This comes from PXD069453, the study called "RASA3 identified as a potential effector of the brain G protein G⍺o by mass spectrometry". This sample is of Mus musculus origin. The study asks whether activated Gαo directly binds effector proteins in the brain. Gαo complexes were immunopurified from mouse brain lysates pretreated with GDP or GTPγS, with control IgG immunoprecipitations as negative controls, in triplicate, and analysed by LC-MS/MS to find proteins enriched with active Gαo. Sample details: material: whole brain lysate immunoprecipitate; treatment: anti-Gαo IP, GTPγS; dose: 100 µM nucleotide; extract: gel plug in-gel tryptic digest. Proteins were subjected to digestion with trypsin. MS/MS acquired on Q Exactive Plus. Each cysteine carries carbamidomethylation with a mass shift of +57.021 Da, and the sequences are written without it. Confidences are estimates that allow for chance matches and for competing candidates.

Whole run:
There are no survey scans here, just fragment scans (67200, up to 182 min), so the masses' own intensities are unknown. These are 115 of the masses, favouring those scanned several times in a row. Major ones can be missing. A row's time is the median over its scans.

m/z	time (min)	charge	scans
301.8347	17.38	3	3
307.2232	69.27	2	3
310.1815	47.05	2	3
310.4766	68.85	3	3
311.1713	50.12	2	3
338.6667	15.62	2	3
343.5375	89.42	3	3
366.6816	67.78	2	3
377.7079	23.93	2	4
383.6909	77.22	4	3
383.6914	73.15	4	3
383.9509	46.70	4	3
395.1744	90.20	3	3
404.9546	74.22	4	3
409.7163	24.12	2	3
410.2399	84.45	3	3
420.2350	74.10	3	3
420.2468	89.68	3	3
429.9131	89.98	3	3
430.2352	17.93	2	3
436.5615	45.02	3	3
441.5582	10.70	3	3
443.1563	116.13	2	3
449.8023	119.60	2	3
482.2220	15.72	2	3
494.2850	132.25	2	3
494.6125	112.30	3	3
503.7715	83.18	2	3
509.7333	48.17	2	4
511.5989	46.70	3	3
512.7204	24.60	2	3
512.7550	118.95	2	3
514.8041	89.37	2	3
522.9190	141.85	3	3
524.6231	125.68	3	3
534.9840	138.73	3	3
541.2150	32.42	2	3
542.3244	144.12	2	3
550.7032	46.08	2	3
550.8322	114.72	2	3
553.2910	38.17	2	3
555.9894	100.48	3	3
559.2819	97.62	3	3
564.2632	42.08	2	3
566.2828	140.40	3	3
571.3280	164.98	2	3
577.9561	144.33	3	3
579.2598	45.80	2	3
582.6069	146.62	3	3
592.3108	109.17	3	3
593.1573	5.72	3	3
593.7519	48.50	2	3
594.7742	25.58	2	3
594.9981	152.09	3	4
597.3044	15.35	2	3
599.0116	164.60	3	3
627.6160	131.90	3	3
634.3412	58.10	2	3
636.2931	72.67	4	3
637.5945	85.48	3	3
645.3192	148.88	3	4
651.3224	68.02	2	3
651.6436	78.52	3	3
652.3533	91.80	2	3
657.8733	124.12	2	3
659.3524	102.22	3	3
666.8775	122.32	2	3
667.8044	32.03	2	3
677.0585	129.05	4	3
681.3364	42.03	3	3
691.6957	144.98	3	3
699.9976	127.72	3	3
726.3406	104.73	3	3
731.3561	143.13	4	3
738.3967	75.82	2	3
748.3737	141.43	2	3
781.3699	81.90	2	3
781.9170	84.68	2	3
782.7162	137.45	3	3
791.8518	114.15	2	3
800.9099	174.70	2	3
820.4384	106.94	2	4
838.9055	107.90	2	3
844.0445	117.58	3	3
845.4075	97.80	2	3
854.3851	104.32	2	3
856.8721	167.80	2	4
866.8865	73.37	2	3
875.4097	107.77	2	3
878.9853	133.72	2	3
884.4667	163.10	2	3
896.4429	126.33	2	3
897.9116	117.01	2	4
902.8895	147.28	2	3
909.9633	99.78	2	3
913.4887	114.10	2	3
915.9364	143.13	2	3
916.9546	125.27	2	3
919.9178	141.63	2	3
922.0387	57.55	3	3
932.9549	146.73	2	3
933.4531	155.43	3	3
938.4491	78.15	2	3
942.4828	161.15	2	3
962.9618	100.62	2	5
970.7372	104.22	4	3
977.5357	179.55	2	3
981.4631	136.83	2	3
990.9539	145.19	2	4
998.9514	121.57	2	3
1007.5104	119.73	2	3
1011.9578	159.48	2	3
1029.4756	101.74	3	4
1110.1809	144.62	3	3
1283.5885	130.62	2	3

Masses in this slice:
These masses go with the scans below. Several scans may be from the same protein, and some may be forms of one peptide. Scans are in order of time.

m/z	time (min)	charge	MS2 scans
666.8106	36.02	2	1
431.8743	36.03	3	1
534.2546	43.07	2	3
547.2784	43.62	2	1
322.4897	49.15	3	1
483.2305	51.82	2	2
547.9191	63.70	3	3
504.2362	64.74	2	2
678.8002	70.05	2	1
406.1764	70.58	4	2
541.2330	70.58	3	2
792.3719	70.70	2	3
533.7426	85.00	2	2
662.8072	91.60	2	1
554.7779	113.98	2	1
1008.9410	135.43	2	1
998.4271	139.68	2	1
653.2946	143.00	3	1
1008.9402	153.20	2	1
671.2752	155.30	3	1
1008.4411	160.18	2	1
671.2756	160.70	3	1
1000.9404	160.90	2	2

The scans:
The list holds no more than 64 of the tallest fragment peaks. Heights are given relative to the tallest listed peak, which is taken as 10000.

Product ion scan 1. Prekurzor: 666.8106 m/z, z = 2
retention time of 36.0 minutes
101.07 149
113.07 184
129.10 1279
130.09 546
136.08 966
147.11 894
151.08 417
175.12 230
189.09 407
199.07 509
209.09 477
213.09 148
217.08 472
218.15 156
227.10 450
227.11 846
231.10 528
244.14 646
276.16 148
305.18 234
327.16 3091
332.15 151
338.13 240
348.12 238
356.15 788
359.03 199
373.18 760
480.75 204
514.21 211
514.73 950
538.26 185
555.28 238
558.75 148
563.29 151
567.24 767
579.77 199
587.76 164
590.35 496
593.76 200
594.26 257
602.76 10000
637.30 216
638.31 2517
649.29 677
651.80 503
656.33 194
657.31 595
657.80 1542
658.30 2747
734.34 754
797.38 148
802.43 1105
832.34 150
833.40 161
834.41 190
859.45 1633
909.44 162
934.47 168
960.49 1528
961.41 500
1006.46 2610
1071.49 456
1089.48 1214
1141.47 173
Fragment assignments:
147.11 → y1+
218.15 → y2+
305.18 → y3+
797.38 → y7+
1089.48 → y9+
244.14 → b2+
373.18 → b3+
514.73 → b8++
593.76 → b10++
129.10 → y1-H2O+
130.09 → y1-NH3+
1071.49 → y9-H2O+
227.11 → b2-NH3+
356.15 → b3-NH3+
657.80 → parent-H2O++
658.30 → parent-NH3++
101.07 → Imm-Q
136.08 → Imm-Y
594.26 → b10++ iso1
Best match: SREYQLNDSAK, carrying a sodium ion in place of a proton (+21.982 Da) at an undetermined site
Certainty: 90%

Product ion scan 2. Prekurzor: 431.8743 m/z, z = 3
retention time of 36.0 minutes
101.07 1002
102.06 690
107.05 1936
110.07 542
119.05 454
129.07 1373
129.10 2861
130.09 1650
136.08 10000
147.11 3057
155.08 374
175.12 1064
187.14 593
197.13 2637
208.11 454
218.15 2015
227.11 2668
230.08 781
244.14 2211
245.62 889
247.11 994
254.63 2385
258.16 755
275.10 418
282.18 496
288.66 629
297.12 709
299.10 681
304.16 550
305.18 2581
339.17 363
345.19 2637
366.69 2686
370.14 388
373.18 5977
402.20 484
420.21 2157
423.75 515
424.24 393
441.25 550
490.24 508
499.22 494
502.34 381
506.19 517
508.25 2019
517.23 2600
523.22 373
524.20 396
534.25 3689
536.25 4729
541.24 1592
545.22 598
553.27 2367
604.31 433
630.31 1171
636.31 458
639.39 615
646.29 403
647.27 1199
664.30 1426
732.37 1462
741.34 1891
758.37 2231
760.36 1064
Relative to scan 1, the neutral mass is about 39.01 Da lighter. Shared peaks include scan 1's b2+, b3+, y1+, y2+ and y3+. Moved by the same mass: scan 1's y7+ to 758.37.
Fragment assignments:
147.11 → y1+
218.15 → y2+
305.18 → y3+
420.21 → y4+
517.23 → y5+
630.31 → y6+
758.37 → y7+
244.14 → b2+
373.18 → b3+
536.25 → b4+
664.30 → b5+
129.10 → y1-H2O+
130.09 → y1-NH3+
402.20 → y4-H2O+
499.22 → y5-H2O+
741.34 → y7-NH3+
227.11 → b2-NH3+
646.29 → b5-H2O+
647.27 → b5-NH3+
760.36 → b6-NH3+
345.19 → a3+
508.25 → a4+
636.31 → a5+
339.17 → int(QLN[-17.0265])
534.25 → int(EYQL)
101.07 → Imm-Q
102.06 → Imm-E
136.08 → Imm-Y
Best match: SREYQLN[-17.0265]DSAK
Certainty: 55%
Competing matches: other (prob. 45%)

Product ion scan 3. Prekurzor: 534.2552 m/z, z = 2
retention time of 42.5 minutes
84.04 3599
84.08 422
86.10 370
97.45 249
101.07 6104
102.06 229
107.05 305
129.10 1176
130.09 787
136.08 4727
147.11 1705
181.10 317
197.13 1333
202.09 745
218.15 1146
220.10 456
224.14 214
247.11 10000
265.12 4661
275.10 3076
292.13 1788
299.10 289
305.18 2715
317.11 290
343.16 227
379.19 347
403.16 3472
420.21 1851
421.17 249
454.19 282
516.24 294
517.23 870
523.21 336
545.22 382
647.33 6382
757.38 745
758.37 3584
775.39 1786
Against scan 1, the neutral mass is about 265.11 Da lighter. Shared peaks include that scan's y1+, y2+ and y3+.
Fragment assignments:
147.11 → y1+
218.15 → y2+
305.18 → y3+
420.21 → y4+
647.33 → y6+
775.39 → y7+
421.17 → b3+
129.10 → y1-H2O+
130.09 → y1-NH3+
757.38 → y7-H2O+
758.37 → y7-NH3+
379.19 → y7-H2O++
275.10 → b2-H2O+
403.16 → b3-H2O+
516.24 → b4-H2O+
517.23 → b4-NH3+
102.06 → a1+
265.12 → a2+
292.13 → int(YQ)
299.10 → int(NDS-H2O)
317.11 → int(NDS)
343.16 → int(LND)
84.04 → Imm-E-H2O
84.08 → Imm-K-NH3
86.10 → Imm-L/I
101.07 → Imm-Q
136.08 → Imm-Y
Best match: EYQLNDSAK
Certainty: 99%

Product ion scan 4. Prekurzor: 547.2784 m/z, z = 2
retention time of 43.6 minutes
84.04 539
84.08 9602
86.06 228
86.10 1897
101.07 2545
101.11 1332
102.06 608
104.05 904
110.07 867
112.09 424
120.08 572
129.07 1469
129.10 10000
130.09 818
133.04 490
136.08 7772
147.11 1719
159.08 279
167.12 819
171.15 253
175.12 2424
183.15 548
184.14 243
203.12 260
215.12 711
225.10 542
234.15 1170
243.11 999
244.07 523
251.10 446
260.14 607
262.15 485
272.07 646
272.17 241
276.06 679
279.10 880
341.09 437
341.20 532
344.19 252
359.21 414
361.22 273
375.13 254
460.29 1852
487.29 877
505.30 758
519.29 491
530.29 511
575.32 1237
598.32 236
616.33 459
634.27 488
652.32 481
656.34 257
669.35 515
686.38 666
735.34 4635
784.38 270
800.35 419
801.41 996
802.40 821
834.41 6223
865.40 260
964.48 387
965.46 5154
Fragment assignments:
175.12 → y1+
262.15 → y2+
361.22 → y3+
460.29 → y4+
575.32 → y5+
735.34 → y6+
834.41 → y7+
965.46 → y8+
260.14 → b2+
359.21 → b3+
634.27 → b5+
344.19 → y3-NH3+
243.11 → b2-NH3+
341.20 → b3-H2O+
101.11 → a1+
375.13 → int(VCD)
84.08 → Imm-K-NH3
104.05 → Imm-M
112.09 → Imm-R-NH3
133.04 → Imm-C(cam)
Best match: KMVCDVVSR
Certainty: 99%

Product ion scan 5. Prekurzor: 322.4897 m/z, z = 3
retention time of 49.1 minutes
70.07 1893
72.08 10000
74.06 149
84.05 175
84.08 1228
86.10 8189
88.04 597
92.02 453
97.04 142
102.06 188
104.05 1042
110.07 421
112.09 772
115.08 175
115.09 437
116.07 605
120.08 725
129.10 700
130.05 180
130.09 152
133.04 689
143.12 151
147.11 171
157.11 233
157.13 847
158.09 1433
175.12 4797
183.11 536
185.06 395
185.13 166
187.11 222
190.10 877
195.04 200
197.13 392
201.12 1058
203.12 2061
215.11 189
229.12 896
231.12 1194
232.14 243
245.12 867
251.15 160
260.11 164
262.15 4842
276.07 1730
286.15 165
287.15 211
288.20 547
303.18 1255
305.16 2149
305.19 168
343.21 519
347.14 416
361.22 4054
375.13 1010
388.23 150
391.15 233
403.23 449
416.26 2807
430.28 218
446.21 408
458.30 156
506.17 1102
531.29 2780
Against scan 4, the neutral mass is about 128.09 Da lighter. Recurring here: that scan's y1+, y2+ and y3+. Shifted by that mass: that scan's b3+ to 231.12 (b2+ here), b5+ to 506.17 (b4+ here).
Fragment assignments:
175.12 → y1+
262.15 → y2+
361.22 → y3+
231.12 → b2+
391.15 → b3+
506.17 → b4+
157.11 → y1-H2O+
158.09 → y1-NH3+
245.12 → y2-NH3+
343.21 → y3-H2O+
203.12 → a2+
187.11 → int(VS)
260.11 → int(VC)
276.07 → int(CD)
375.13 → int(VCD)
72.08 → Imm-V
88.04 → Imm-D
104.05 → Imm-M
112.09 → Imm-R-NH3
133.04 → Imm-C(cam)
Best match: MVCDVVSR
Certainty: 98%

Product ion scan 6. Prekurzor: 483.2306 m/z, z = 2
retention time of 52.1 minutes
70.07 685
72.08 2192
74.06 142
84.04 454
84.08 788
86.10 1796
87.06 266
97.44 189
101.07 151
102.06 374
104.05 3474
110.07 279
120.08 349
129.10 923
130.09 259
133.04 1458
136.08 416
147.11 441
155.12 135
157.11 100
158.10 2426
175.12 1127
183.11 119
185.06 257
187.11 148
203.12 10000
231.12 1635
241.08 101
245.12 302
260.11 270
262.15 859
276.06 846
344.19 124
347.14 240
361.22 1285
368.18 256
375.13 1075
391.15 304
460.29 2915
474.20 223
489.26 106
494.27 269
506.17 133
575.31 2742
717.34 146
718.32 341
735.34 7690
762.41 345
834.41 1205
Same neutral mass as scan 5, in a different charge state, but 3 min later. Recurring here: that scan's b2+, b3+, b4+, y1+, y2+ and y3+.
Fragment assignments:
175.12 → y1+
262.15 → y2+
361.22 → y3+
460.29 → y4+
575.31 → y5+
735.34 → y6+
368.18 → y6++
834.41 → y7+
231.12 → b2+
391.15 → b3+
506.17 → b4+
157.11 → y1-H2O+
245.12 → y2-NH3+
344.19 → y3-NH3+
717.34 → y6-H2O+
718.32 → y6-NH3+
203.12 → a2+
187.11 → int(VS)
260.11 → int(VC)
276.06 → int(CD)
375.13 → int(VCD)
474.20 → int(VCDV)
72.08 → Imm-V
104.05 → Imm-M
133.04 → Imm-C(cam)
Best match: MVCDVVSR
Certainty: 99%

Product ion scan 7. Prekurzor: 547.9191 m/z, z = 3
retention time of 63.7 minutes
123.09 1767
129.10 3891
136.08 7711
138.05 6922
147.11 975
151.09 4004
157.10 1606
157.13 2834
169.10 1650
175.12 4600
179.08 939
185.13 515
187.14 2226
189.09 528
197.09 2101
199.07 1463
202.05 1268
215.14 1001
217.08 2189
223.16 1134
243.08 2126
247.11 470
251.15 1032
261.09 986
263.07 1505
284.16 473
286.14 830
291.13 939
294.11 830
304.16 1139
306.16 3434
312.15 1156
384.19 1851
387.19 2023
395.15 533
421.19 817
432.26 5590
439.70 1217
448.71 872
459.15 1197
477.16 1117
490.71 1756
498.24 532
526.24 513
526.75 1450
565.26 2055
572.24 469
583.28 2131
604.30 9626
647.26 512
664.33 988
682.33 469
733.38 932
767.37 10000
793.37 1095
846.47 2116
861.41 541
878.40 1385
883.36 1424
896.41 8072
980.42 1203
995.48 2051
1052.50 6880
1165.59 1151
Fragment assignments:
175.12 → y1+
304.16 → y2+
432.26 → y3+
604.30 → y5+
767.37 → y6+
384.19 → y6++
896.41 → y7+
448.71 → y7++
995.48 → y8+
498.24 → y8++
1052.50 → y9+
526.75 → y9++
1165.59 → y10+
261.09 → b2+
477.16 → b4+
647.26 → b6+
878.40 → y7-H2O+
439.70 → y7-H2O++
682.33 → y12-H2O++
197.09 → b2-CH4SO+
243.08 → b2-H2O+
459.15 → b4-H2O+
572.24 → b5-H2O+
129.10 → int(GV-CO)
157.10 → int(GV)
187.14 → int(TL-CO)
189.09 → int(DT-CO)
199.07 → int(DT-H2O)
215.14 → int(TL)
217.08 → int(DT)
263.07 → int(M[+15.9949]D)
286.14 → int(GVE)
387.19 → int(DTLG)
136.08 → Imm-Y
Best match: [+42.0106]-AM[+15.9949]DTLGVEYGDKER
Certainty: 85%
Competing matches: other (prob. 15%)

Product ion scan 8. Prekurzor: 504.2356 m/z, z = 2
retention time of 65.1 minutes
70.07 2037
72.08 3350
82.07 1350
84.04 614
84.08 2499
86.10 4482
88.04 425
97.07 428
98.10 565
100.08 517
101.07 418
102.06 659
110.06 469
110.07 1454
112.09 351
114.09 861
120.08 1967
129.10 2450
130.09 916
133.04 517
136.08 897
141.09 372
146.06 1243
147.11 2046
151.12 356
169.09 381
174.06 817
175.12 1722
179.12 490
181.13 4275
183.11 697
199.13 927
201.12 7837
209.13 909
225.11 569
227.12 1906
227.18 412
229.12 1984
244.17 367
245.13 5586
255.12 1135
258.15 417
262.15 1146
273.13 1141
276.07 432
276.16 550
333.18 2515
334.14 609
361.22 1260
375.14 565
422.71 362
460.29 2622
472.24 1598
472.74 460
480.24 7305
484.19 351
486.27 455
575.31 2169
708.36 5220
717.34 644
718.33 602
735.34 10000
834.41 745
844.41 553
Against scan 5, the neutral mass is about 42.01 Da heavier. Shared peaks include scan 5's y1+, y2+ and y3+. Moved by the same mass: that scan's b2+ to 273.13.
Fragment assignments:
175.12 → y1+
262.15 → y2+
361.22 → y3+
460.29 → y4+
575.31 → y5+
735.34 → y6+
834.41 → y7+
174.06 → b1+
273.13 → b2+
717.34 → y6-H2O+
209.13 → b2-CH4SO+
255.12 → b2-H2O+
484.19 → b4-CH4SO+
146.06 → a1+
245.13 → a2+
472.24 → parent-CH4SO++
375.14 → int(VCD)
72.08 → Imm-V
88.04 → Imm-D
112.09 → Imm-R-NH3
133.04 → Imm-C(cam)
Best match: [+26.0157]-M[+15.9949]VCDVVSR
Certainty: 90%

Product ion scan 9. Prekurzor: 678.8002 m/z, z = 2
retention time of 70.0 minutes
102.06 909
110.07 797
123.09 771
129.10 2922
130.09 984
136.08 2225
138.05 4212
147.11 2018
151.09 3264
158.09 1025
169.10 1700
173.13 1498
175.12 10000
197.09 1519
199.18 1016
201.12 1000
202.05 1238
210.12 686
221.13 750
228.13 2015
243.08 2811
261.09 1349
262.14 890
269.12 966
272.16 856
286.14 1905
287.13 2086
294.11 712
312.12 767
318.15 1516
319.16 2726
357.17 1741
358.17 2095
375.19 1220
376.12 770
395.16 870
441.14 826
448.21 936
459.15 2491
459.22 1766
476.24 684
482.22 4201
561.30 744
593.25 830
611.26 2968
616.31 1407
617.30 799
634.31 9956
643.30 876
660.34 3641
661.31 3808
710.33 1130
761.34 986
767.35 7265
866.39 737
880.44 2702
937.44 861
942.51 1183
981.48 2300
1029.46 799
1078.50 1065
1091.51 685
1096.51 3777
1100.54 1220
Relative to scan 7, this peptide measures about 285.15 Da lighter. Shared peaks include that scan's b2+. Shifted by that mass: scan 7's y5+ to 319.16 (y3+ here), y6+ to 482.22 (y4+ here), y7+ to 611.26 (y5+ here), y8+ to 710.33 (y6+ here), y9+ to 767.35 (y7+ here).
Fragment assignments:
147.11 → y1+
262.14 → y2+
319.16 → y3+
482.22 → y4+
611.26 → y5+
710.33 → y6+
767.35 → y7+
880.44 → y8+
981.48 → y9+
1096.51 → y10+
261.09 → b2+
376.12 → b3+
129.10 → y1-H2O+
130.09 → y1-NH3+
593.25 → y5-H2O+
1078.50 → y10-H2O+
197.09 → b2-CH4SO+
243.08 → b2-H2O+
312.12 → b3-CH4SO+
459.15 → b4-H2O+
272.16 → int(TLG)
286.14 → int(GVE)
102.06 → Imm-E
136.08 → Imm-Y
Best match: [+42.0106]-AM[+15.9949]DTLGVEYGDK
Certainty: 80%
Competing matches: other (prob. 20%)

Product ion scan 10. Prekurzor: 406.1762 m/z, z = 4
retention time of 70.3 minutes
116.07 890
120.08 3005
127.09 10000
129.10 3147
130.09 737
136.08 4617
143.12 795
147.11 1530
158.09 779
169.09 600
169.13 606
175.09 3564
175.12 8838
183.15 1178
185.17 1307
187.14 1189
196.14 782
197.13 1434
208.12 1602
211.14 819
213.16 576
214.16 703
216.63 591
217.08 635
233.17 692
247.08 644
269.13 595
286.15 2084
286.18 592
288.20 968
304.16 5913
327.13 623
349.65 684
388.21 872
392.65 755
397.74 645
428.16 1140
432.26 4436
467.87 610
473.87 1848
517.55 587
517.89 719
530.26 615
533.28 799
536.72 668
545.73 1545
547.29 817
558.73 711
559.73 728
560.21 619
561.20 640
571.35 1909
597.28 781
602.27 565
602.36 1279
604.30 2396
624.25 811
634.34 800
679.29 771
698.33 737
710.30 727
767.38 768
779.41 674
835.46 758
Relative to scan 7, the neutral mass is about 20.06 Da lighter. Recurring here: scan 7's y1+, y2+, y3+, y5+ and y6+.
Fragment assignments:
175.12 → y1+
304.16 → y2+
432.26 → y3+
216.63 → y3++
547.29 → y4+
604.30 → y5+
767.38 → y6+
545.73 → y9++
602.27 → y10++
710.30 → y12++
473.87 → y12+++
517.55 → y13+++
158.09 → y1-NH3+
286.15 → y2-H2O+
208.12 → y3-NH3++
530.26 → y4-NH3+
536.72 → y9-H2O++
175.09 → a2+
217.08 → int(DT)
247.08 → int(MD)
136.08 → Imm-Y
517.89 → y13+++ iso1
Best match: AMDTLGVEYGDKER with a calcium ion in place of two protons (+37.947 Da); the site is not settled
Certainty: 90%

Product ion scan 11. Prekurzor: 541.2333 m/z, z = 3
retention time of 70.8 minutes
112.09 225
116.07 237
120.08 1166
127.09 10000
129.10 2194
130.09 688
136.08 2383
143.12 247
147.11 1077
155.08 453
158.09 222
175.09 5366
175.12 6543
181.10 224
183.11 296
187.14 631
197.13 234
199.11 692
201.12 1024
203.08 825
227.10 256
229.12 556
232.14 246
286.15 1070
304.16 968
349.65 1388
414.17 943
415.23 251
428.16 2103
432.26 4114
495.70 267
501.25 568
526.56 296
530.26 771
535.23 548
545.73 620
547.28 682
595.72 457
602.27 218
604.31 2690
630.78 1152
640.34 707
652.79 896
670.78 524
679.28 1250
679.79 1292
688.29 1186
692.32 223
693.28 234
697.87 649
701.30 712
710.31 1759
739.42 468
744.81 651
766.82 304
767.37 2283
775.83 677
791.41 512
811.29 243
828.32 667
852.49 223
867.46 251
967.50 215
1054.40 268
Same neutral mass as scan 10, at another charge. Recurring here: scan 10's y2+, y3+, y4+, y5+, y6+, y9++, y10++ and y12++.
Fragment assignments:
175.12 → y1+
304.16 → y2+
432.26 → y3+
547.28 → y4+
604.31 → y5+
767.37 → y6+
545.73 → y9++
602.27 → y10++
652.79 → y11++
710.31 → y12++
775.83 → y13++
203.08 → b2+
158.09 → y1-NH3+
286.15 → y2-H2O+
415.23 → y3-NH3+
530.26 → y4-NH3+
701.30 → y12-H2O++
766.82 → y13-H2O++
175.09 → a2+
535.23 → parent-H2O+++
112.09 → Imm-R-NH3
136.08 → Imm-Y
Best match: AMDTLGVEYGDKER + a calcium ion in place of two protons (+37.947 Da) (site open)
Certainty: 90%

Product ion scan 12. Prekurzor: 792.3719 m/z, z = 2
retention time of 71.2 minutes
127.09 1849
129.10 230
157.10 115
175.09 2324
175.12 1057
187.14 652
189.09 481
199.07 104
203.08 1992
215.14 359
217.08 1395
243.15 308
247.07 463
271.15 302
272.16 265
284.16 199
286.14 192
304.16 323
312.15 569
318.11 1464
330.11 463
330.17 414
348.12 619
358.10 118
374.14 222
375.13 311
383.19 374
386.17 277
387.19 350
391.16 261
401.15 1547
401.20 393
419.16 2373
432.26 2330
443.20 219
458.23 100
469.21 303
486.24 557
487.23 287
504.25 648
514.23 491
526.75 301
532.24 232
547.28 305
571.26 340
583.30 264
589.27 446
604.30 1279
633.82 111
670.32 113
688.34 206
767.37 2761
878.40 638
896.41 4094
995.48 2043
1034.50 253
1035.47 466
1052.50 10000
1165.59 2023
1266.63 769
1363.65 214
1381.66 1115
Compared with scan 10, the neutral mass is about 37.95 Da lighter. Shared peaks include that scan's y1+, y2+, y3+, y4+, y5+ and y6+. Moved by the same mass, divided by the ion's charge: scan 10's y9++ to 526.75, y10++ to 583.30.
Fragment assignments:
175.12 → y1+
304.16 → y2+
432.26 → y3+
547.28 → y4+
604.30 → y5+
767.37 → y6+
896.41 → y7+
995.48 → y8+
1052.50 → y9+
526.75 → y9++
1165.59 → y10+
583.30 → y10++
1266.63 → y11+
633.82 → y11++
1381.66 → y12+
203.08 → b2+
318.11 → b3+
419.16 → b4+
532.24 → b5+
589.27 → b6+
688.34 → b7+
878.40 → y7-H2O+
1034.50 → y9-H2O+
1035.47 → y9-NH3+
1363.65 → y12-H2O+
401.15 → b4-H2O+
514.23 → b5-H2O+
571.26 → b6-H2O+
670.32 → b7-H2O+
175.09 → a2+
391.16 → a4+
504.25 → a5+
129.10 → int(GV-CO)
157.10 → int(GV)
187.14 → int(TL-CO)
189.09 → int(DT-CO)
199.07 → int(DT-H2O)
215.14 → int(TL)
217.08 → int(DT)
247.07 → int(MD)
272.16 → int(TLG)
286.14 → int(GVE)
312.15 → int(DTL-H2O)
330.11 → int(MDT-H2O)
330.17 → int(DTL)
348.12 → int(MDT)
387.19 → int(DTLG)
Best match: AMDTLGVEYGDKER
Certainty: 99%

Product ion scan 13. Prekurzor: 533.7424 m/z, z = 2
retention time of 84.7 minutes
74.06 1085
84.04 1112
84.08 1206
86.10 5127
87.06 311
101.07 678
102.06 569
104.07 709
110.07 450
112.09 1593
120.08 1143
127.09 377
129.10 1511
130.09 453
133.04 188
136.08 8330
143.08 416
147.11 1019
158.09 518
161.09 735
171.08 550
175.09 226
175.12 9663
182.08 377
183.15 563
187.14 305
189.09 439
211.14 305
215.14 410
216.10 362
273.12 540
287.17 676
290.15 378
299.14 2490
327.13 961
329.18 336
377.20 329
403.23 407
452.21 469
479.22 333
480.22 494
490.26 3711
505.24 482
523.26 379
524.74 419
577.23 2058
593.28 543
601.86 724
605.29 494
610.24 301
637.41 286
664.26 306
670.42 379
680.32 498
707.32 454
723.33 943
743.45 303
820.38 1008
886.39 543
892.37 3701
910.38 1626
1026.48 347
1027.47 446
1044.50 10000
Fragment assignments:
175.12 → y1+
290.15 → y2+
403.23 → y3+
490.26 → y4+
452.21 → y7++
327.13 → b2+
577.23 → b4+
664.26 → b5+
892.37 → b7+
158.09 → y1-NH3+
273.12 → y2-NH3+
610.24 → y5-NH3+
723.33 → y6-NH3+
886.39 → y7-NH3+
299.14 → a2+
524.74 → parent-H2O++
86.10 → Imm-L/I
112.09 → Imm-R-NH3
136.08 → Imm-Y
Best match: YYLDSLDR + a sodium ion in place of a proton (+21.982 Da) (site open)
Certainty: 90%

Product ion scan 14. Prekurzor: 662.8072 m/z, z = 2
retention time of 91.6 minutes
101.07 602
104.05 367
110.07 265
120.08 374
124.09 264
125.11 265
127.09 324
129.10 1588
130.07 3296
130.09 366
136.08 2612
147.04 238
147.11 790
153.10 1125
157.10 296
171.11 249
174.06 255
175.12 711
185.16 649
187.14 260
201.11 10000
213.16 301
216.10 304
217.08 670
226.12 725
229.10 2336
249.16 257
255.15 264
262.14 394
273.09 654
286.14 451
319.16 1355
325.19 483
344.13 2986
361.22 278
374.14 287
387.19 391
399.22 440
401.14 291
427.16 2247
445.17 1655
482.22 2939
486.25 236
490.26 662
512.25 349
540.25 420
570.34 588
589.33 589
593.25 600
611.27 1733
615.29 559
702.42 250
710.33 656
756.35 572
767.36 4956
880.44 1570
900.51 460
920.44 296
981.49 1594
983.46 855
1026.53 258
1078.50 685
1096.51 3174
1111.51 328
Fragment assignments:
147.11 → y1+
262.14 → y2+
319.16 → y3+
482.22 → y4+
611.27 → y5+
710.33 → y6+
767.36 → y7+
880.44 → y8+
981.49 → y9+
1096.51 → y10+
229.10 → b2+
344.13 → b3+
445.17 → b4+
615.29 → b6+
129.10 → y1-H2O+
130.09 → y1-NH3+
593.25 → y5-H2O+
1078.50 → y10-H2O+
427.16 → b4-H2O+
540.25 → b5-H2O+
201.11 → a2+
157.10 → int(GV)
171.11 → int(LG)
217.08 → int(DT)
286.14 → int(GVE)
387.19 → int(DTLG)
399.22 → int(LGVE)
104.05 → Imm-M
136.08 → Imm-Y
Best match: [+26.0157]-AMDTLGVEYGDK
Certainty: 85%
Competing matches: other (prob. 15%)

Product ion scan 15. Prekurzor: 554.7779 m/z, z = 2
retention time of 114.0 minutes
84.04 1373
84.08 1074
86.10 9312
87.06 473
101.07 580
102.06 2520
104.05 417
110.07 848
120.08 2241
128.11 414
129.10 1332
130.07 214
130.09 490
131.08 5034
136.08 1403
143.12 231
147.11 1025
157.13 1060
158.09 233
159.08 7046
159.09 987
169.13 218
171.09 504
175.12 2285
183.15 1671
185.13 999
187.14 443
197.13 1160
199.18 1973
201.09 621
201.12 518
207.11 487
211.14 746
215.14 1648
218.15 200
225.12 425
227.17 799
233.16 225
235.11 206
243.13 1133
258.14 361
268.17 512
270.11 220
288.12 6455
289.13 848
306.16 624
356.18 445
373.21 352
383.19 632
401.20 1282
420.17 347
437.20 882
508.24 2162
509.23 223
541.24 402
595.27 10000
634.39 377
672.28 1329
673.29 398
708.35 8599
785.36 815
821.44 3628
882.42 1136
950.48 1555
Fragment assignments:
175.12 → y1+
306.16 → y2+
437.20 → y3+
508.24 → y4+
595.27 → y5+
708.35 → y6+
821.44 → y7+
950.48 → y8+
159.08 → b2+
288.12 → b3+
401.20 → b4+
158.09 → y1-NH3+
289.13 → y2-NH3+
420.17 → y3-NH3+
270.11 → b3-H2O+
383.19 → b4-H2O+
131.08 → a2+
373.21 → a4+
199.18 → int(LL-CO)
201.09 → int(AE)
201.12 → int(LS)
215.14 → int(EL-CO)
225.12 → int(EL-H2O)
227.17 → int(LL)
243.13 → int(EL)
84.04 → Imm-E-H2O
86.10 → Imm-L/I
102.06 → Imm-E
104.05 → Imm-M
Best match: SAELLSAMMR
Certainty: 99%

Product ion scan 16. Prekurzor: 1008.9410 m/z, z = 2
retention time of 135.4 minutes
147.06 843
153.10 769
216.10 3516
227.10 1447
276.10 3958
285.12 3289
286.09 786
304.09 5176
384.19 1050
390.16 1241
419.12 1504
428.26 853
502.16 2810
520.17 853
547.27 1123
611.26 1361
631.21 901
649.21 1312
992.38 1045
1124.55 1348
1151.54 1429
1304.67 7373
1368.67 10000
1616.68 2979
Fragment assignments:
611.26 → y5+
1124.55 → y10+
1368.67 → y12+
304.09 → b2+
419.12 → b3+
520.17 → b4+
649.21 → b5+
1304.67 → y12-CH4SO+
286.09 → b2-H2O+
502.16 → b4-H2O+
631.21 → b5-H2O+
147.06 → a1+
276.10 → a2+
227.10 → int(EP)
Best match: [+43.0058]-MEDTEPFSAELLSAM[+15.9949]MR
Certainty: 20%
Competing matches: [+43.0058]-MEDTEPFSAELLSAMM[+15.9949]R (prob. 20%); other (prob. 60%)
Localization is not certain.

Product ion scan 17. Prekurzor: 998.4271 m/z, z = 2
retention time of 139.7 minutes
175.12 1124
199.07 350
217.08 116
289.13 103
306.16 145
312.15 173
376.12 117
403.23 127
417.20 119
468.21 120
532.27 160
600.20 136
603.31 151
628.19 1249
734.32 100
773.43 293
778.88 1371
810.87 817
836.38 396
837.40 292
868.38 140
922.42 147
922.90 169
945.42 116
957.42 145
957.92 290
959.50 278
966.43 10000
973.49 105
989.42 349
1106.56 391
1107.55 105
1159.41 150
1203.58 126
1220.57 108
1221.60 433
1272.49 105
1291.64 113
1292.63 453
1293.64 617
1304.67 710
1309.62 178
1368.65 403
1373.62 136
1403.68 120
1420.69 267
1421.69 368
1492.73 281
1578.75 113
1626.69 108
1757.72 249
Fragment assignments:
175.12 → y1+
306.16 → y2+
1368.65 → y12+
810.87 → y14++
868.38 → y15++
376.12 → b3+
628.19 → b5+
1159.41 → b10+
1272.49 → b11+
289.13 → y2-NH3+
773.43 → y7-CH4SO+
1304.67 → y12-CH4SO+
778.88 → y14-CH4SO++
836.38 → y15-CH4SO++
1626.69 → b15-CH4SO+
600.20 → a5+
966.43 → parent-CH4SO++
989.42 → parent-H2O++
Best match: MEDTEPFSAELLSAM[+15.9949]MR and a sodium ion in place of a proton (+21.982 Da), position not fixed by the fragments
Certainty: 30%
Competing matches: MEDTEFPSAELLSAM[+15.9949]MR + a sodium ion in place of a proton (+21.982 Da) (site open) (prob. 10%); other (prob. 60%)
The peaks leave doubt about the order of one residue pair.

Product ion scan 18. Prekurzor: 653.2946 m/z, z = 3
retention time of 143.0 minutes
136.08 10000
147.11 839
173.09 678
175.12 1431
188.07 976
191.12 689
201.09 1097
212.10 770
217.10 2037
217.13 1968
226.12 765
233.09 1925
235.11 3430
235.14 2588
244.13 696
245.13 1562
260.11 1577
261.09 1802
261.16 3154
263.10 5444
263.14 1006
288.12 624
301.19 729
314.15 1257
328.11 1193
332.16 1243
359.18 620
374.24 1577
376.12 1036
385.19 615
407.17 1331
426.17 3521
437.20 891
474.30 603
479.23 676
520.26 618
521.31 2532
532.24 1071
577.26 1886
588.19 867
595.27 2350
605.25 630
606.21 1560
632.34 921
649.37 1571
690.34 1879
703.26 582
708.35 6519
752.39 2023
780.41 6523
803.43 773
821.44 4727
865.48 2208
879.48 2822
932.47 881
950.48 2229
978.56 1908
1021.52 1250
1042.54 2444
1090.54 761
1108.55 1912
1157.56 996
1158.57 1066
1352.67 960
Compared with scan 15, the neutral mass is about 849.32 Da heavier. The peaks in common include scan 15's y1+, y3+, y5+, y6+, y7+ and y8+.
Fragment assignments:
175.12 → y1+
437.20 → y3+
595.27 → y5+
708.35 → y6+
821.44 → y7+
950.48 → y8+
1021.52 → y9+
1108.55 → y10+
1352.67 → y12+
261.09 → b2+
376.12 → b3+
606.21 → b5+
703.26 → b6+
577.26 → y5-H2O+
690.34 → y6-H2O+
803.43 → y7-H2O+
932.47 → y8-H2O+
1090.54 → y10-H2O+
588.19 → b5-H2O+
233.09 → a2+
288.12 → int(SAE)
314.15 → int(PFS-H2O)
332.16 → int(PFS)
532.24 → int(PFSAE)
Best match: MEDTEPFSAELLSAMMR
Certainty: 99%

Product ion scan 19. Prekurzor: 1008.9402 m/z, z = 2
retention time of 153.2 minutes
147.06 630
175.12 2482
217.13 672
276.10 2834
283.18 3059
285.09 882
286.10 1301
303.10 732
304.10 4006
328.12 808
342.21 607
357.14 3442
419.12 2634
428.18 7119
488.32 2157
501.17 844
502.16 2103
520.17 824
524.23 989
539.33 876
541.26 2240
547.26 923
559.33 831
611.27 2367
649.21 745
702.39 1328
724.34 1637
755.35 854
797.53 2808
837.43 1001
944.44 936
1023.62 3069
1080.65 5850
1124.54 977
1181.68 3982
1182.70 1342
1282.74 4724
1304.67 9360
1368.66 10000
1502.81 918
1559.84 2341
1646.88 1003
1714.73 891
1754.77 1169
Fragment assignments:
175.12 → y1+
524.23 → y4+
611.27 → y5+
724.34 → y6+
837.43 → y7+
1124.54 → y10+
1368.66 → y12+
304.10 → b2+
419.12 → b3+
520.17 → b4+
649.21 → b5+
547.26 → y5-CH4SO+
1304.67 → y12-CH4SO+
502.16 → b4-H2O+
147.06 → a1+
276.10 → a2+
Best match: [+43.0058]-MEDTEPFSAELLSAMM[+15.9949]R
Certainty: 45%
Competing matches: [+43.0058]-MEDTEPFSAELLSAM[+15.9949]MR (prob. 40%); other (prob. 15%)
Localization is not certain.

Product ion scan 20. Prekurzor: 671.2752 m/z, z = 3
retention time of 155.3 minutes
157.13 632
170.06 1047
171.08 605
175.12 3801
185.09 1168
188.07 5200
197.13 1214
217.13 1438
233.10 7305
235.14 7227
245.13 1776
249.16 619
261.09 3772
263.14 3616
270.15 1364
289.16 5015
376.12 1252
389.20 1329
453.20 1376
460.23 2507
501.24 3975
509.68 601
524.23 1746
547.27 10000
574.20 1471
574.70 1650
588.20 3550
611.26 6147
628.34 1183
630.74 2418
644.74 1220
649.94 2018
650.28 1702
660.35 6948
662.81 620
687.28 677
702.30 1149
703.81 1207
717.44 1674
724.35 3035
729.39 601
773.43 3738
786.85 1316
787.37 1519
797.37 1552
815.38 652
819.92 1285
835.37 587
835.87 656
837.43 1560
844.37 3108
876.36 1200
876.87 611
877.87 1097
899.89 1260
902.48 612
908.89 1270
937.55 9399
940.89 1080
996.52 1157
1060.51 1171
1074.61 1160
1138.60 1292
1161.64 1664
Relative to scan 18, this peptide measures about 53.94 Da heavier. Shared peaks include scan 18's b2+, b3+ and y1+.
Fragment assignments:
175.12 → y1+
453.20 → y3+
524.23 → y4+
611.26 → y5+
724.35 → y6+
837.43 → y7+
703.81 → y12++
940.89 → y16++
261.09 → b2+
376.12 → b3+
389.20 → y3-CH4SO+
460.23 → y4-CH4SO+
547.27 → y5-CH4SO+
660.35 → y6-CH4SO+
773.43 → y7-CH4SO+
908.89 → y16-CH4SO++
588.20 → b5-H2O+
233.10 → a2+
649.94 → parent-CH4SO+++
Best match: MEDTEPFSAELLSAMM[+15.9949]R with a calcium ion in place of two protons (+37.947 Da); the site is not settled
Certainty: 50%
Competing matches: MEDTEPFSAELLSAM[+15.9949]MR, carrying a calcium ion in place of two protons (+37.947 Da) at an undetermined site (prob. 40%)
Localization is not certain.

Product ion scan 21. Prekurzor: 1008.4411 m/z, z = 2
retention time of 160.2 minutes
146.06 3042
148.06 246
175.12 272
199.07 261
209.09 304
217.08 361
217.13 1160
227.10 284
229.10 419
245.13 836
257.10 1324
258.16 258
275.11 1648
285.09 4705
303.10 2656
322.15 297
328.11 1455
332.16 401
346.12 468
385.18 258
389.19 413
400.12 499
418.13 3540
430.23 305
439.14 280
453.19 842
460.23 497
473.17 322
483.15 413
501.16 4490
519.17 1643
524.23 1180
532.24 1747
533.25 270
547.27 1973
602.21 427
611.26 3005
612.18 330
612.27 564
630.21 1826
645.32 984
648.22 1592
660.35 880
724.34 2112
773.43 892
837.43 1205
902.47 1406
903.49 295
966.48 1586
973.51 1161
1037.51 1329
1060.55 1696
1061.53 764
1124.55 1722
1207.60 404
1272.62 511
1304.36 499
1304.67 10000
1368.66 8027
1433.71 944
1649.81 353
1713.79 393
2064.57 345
Fragment assignments:
175.12 → y1+
322.15 → y2+
453.19 → y3+
524.23 → y4+
611.26 → y5+
724.34 → y6+
837.43 → y7+
966.48 → y8+
1037.51 → y9+
1124.55 → y10+
1368.66 → y12+
1713.79 → y15+
303.10 → b2+
418.13 → b3+
519.17 → b4+
648.22 → b5+
258.16 → y2-CH4SO+
389.19 → y3-CH4SO+
460.23 → y4-CH4SO+
547.27 → y5-CH4SO+
660.35 → y6-CH4SO+
773.43 → y7-CH4SO+
902.47 → y8-CH4SO+
973.51 → y9-CH4SO+
1060.55 → y10-CH4SO+
1207.60 → y11-CH4SO+
1304.67 → y12-CH4SO+
1433.71 → y13-CH4SO+
285.09 → b2-H2O+
400.12 → b3-H2O+
501.16 → b4-H2O+
630.21 → b5-H2O+
146.06 → a1+
275.11 → a2+
199.07 → int(DT-H2O)
209.09 → int(EP-H2O)
217.08 → int(DT)
217.13 → int(PF-CO)
227.10 → int(EP)
245.13 → int(PF)
328.11 → int(EDT-H2O)
332.16 → int(PFS)
346.12 → int(EDT)
532.24 → int(PFSAE)
645.32 → int(PFSAEL)
Best match: [+42.0106]-MEDTEPFSAELLSAMM[+15.9949]R
Certainty: 80%
Competing matches: [+42.0106]-MEDTEPFSAELLSAM[+15.9949]MR (prob. 5%); other (prob. 15%)
Localization is not certain.

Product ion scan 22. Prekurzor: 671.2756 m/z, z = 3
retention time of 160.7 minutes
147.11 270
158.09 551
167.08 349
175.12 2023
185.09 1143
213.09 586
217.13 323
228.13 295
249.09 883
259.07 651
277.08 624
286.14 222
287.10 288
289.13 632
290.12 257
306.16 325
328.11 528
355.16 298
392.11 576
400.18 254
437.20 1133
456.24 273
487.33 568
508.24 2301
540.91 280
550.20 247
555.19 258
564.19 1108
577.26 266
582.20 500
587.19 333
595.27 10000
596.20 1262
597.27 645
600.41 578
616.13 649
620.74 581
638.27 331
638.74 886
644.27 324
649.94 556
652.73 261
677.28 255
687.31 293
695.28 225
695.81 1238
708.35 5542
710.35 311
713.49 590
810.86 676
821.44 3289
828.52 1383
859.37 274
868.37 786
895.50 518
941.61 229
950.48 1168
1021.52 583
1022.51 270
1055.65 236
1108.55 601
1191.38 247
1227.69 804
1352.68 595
Compared with scan 18, the neutral mass is about 53.94 Da heavier. Recurring here: that scan's y3+, y5+, y6+, y7+, y8+, y9+, y10+ and y12+.
Fragment assignments:
175.12 → y1+
306.16 → y2+
437.20 → y3+
508.24 → y4+
595.27 → y5+
708.35 → y6+
821.44 → y7+
950.48 → y8+
1021.52 → y9+
1108.55 → y10+
1352.68 → y12+
810.86 → y14++
540.91 → y14+++
868.37 → y15++
277.08 → b2+
392.11 → b3+
1191.38 → b10+
158.09 → y1-NH3+
289.13 → y2-NH3+
577.26 → y5-H2O+
859.37 → y15-H2O++
213.09 → b2-CH4SO+
259.07 → b2-H2O+
328.11 → b3-CH4SO+
249.09 → a2+
649.94 → parent-CH4SO+++
290.12 → int(SAM)
Best match: M[+15.9949]EDTEPFSAELLSAMMR with a calcium ion in place of two protons (+37.947 Da) (unlocalised)
Certainty: 90%

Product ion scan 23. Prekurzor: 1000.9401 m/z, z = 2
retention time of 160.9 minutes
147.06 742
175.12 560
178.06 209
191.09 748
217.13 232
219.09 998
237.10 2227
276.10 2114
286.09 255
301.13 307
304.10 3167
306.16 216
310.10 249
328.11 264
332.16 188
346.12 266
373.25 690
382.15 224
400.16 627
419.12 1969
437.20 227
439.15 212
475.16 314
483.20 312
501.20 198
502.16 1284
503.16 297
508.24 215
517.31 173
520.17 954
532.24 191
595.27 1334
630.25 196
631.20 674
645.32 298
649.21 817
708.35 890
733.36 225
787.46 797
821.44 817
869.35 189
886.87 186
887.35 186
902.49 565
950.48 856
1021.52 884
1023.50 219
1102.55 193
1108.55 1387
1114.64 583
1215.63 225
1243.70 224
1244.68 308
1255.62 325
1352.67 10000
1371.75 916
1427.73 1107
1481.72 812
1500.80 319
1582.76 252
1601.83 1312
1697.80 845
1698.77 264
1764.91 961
Against scan 18, the neutral mass is about 43.00 Da heavier. Shared peaks include that scan's y3+, y5+, y6+, y7+, y8+, y9+, y10+ and y12+. Shifted by that mass: that scan's b2+ to 304.10, b3+ to 419.12, b5+ to 649.21.
Fragment assignments:
175.12 → y1+
306.16 → y2+
437.20 → y3+
508.24 → y4+
595.27 → y5+
708.35 → y6+
821.44 → y7+
950.48 → y8+
1021.52 → y9+
1108.55 → y10+
1255.62 → y11+
1352.67 → y12+
1481.72 → y13+
1582.76 → y14+
1697.80 → y15+
304.10 → b2+
419.12 → b3+
520.17 → b4+
649.21 → b5+
286.09 → b2-H2O+
502.16 → b4-H2O+
631.20 → b5-H2O+
147.06 → a1+
276.10 → a2+
328.11 → int(EDT-H2O)
332.16 → int(PFS)
346.12 → int(EDT)
532.24 → int(PFSAE)
645.32 → int(PFSAEL)
Best match: [+43.0058]-MEDTEPFSAELLSAMMR
Certainty: 85%
Competing matches: other (prob. 15%)

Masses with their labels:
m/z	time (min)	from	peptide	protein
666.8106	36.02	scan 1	SREYQLNDSAK and a sodium ion in place of a proton (+21.982 Da), position not fixed by the fragments	Gnao1
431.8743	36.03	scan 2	SREYQLN[-17.0265]DSAK (uncertain)	Gnao1, if the peptide is right
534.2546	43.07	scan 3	EYQLNDSAK	Gnao1
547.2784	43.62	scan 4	KMVCDVVSR	Gnao1
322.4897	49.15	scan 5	MVCDVVSR	Gnao1
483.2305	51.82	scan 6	MVCDVVSR	Gnao1
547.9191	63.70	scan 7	[+42.0106]-AM[+15.9949]DTLGVEYGDKER	Gnao1
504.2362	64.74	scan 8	[+26.0157]-M[+15.9949]VCDVVSR	Gnao1
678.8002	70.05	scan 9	[+42.0106]-AM[+15.9949]DTLGVEYGDK (uncertain)	Gnao1, if the peptide is right
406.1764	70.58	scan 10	AMDTLGVEYGDKER plus a calcium ion in place of two protons (+37.947 Da), site not determined	Gnao1
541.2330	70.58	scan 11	AMDTLGVEYGDKER plus a calcium ion in place of two protons (+37.947 Da), site not determined	Gnao1
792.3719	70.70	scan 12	AMDTLGVEYGDKER	Gnao1
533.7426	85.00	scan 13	YYLDSLDR with a sodium ion in place of a proton (+21.982 Da); the site is not settled	Gnao1
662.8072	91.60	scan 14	[+26.0157]-AMDTLGVEYGDK	Gnao1
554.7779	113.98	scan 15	SAELLSAMMR	Gnao1
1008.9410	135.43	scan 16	[+43.0058]-MEDTEPFSAELLSAM[+15.9949]MR (only a guess)	Gnao1, if the peptide is right
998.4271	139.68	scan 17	MEDTEPFSAELLSAM[+15.9949]MR with a sodium ion in place of a proton (+21.982 Da) (unlocalised) (only a guess)	Gnao1, if the peptide is right
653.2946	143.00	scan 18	MEDTEPFSAELLSAMMR	Gnao1
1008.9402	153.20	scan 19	[+43.0058]-MEDTEPFSAELLSAMM[+15.9949]R (site uncertain)	Gnao1
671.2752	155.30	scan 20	MEDTEPFSAELLSAMM[+15.9949]R and a calcium ion in place of two protons (+37.947 Da), position not fixed by the fragments (site uncertain)	Gnao1
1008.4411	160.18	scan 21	[+42.0106]-MEDTEPFSAELLSAMM[+15.9949]R (site uncertain)	Gnao1
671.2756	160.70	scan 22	M[+15.9949]EDTEPFSAELLSAMMR, carrying a calcium ion in place of two protons (+37.947 Da) at an undetermined site	Gnao1
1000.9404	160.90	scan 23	[+43.0058]-MEDTEPFSAELLSAMMR	Gnao1

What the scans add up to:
- Scans 1, 3, 4, 5, 6, 7, 8, 10, 11, 12, 13, 14, 15, 18, 19, 20, 21, 22 and 23: 9 peptides of Guanine nucleotide-binding protein G(o) subunit alpha (Gnao1, P18872). These scans cover residues 87-100, 105-130 and 144-162 of its 354 residues. Scans 2, 9, 16 and 17 may belong here too.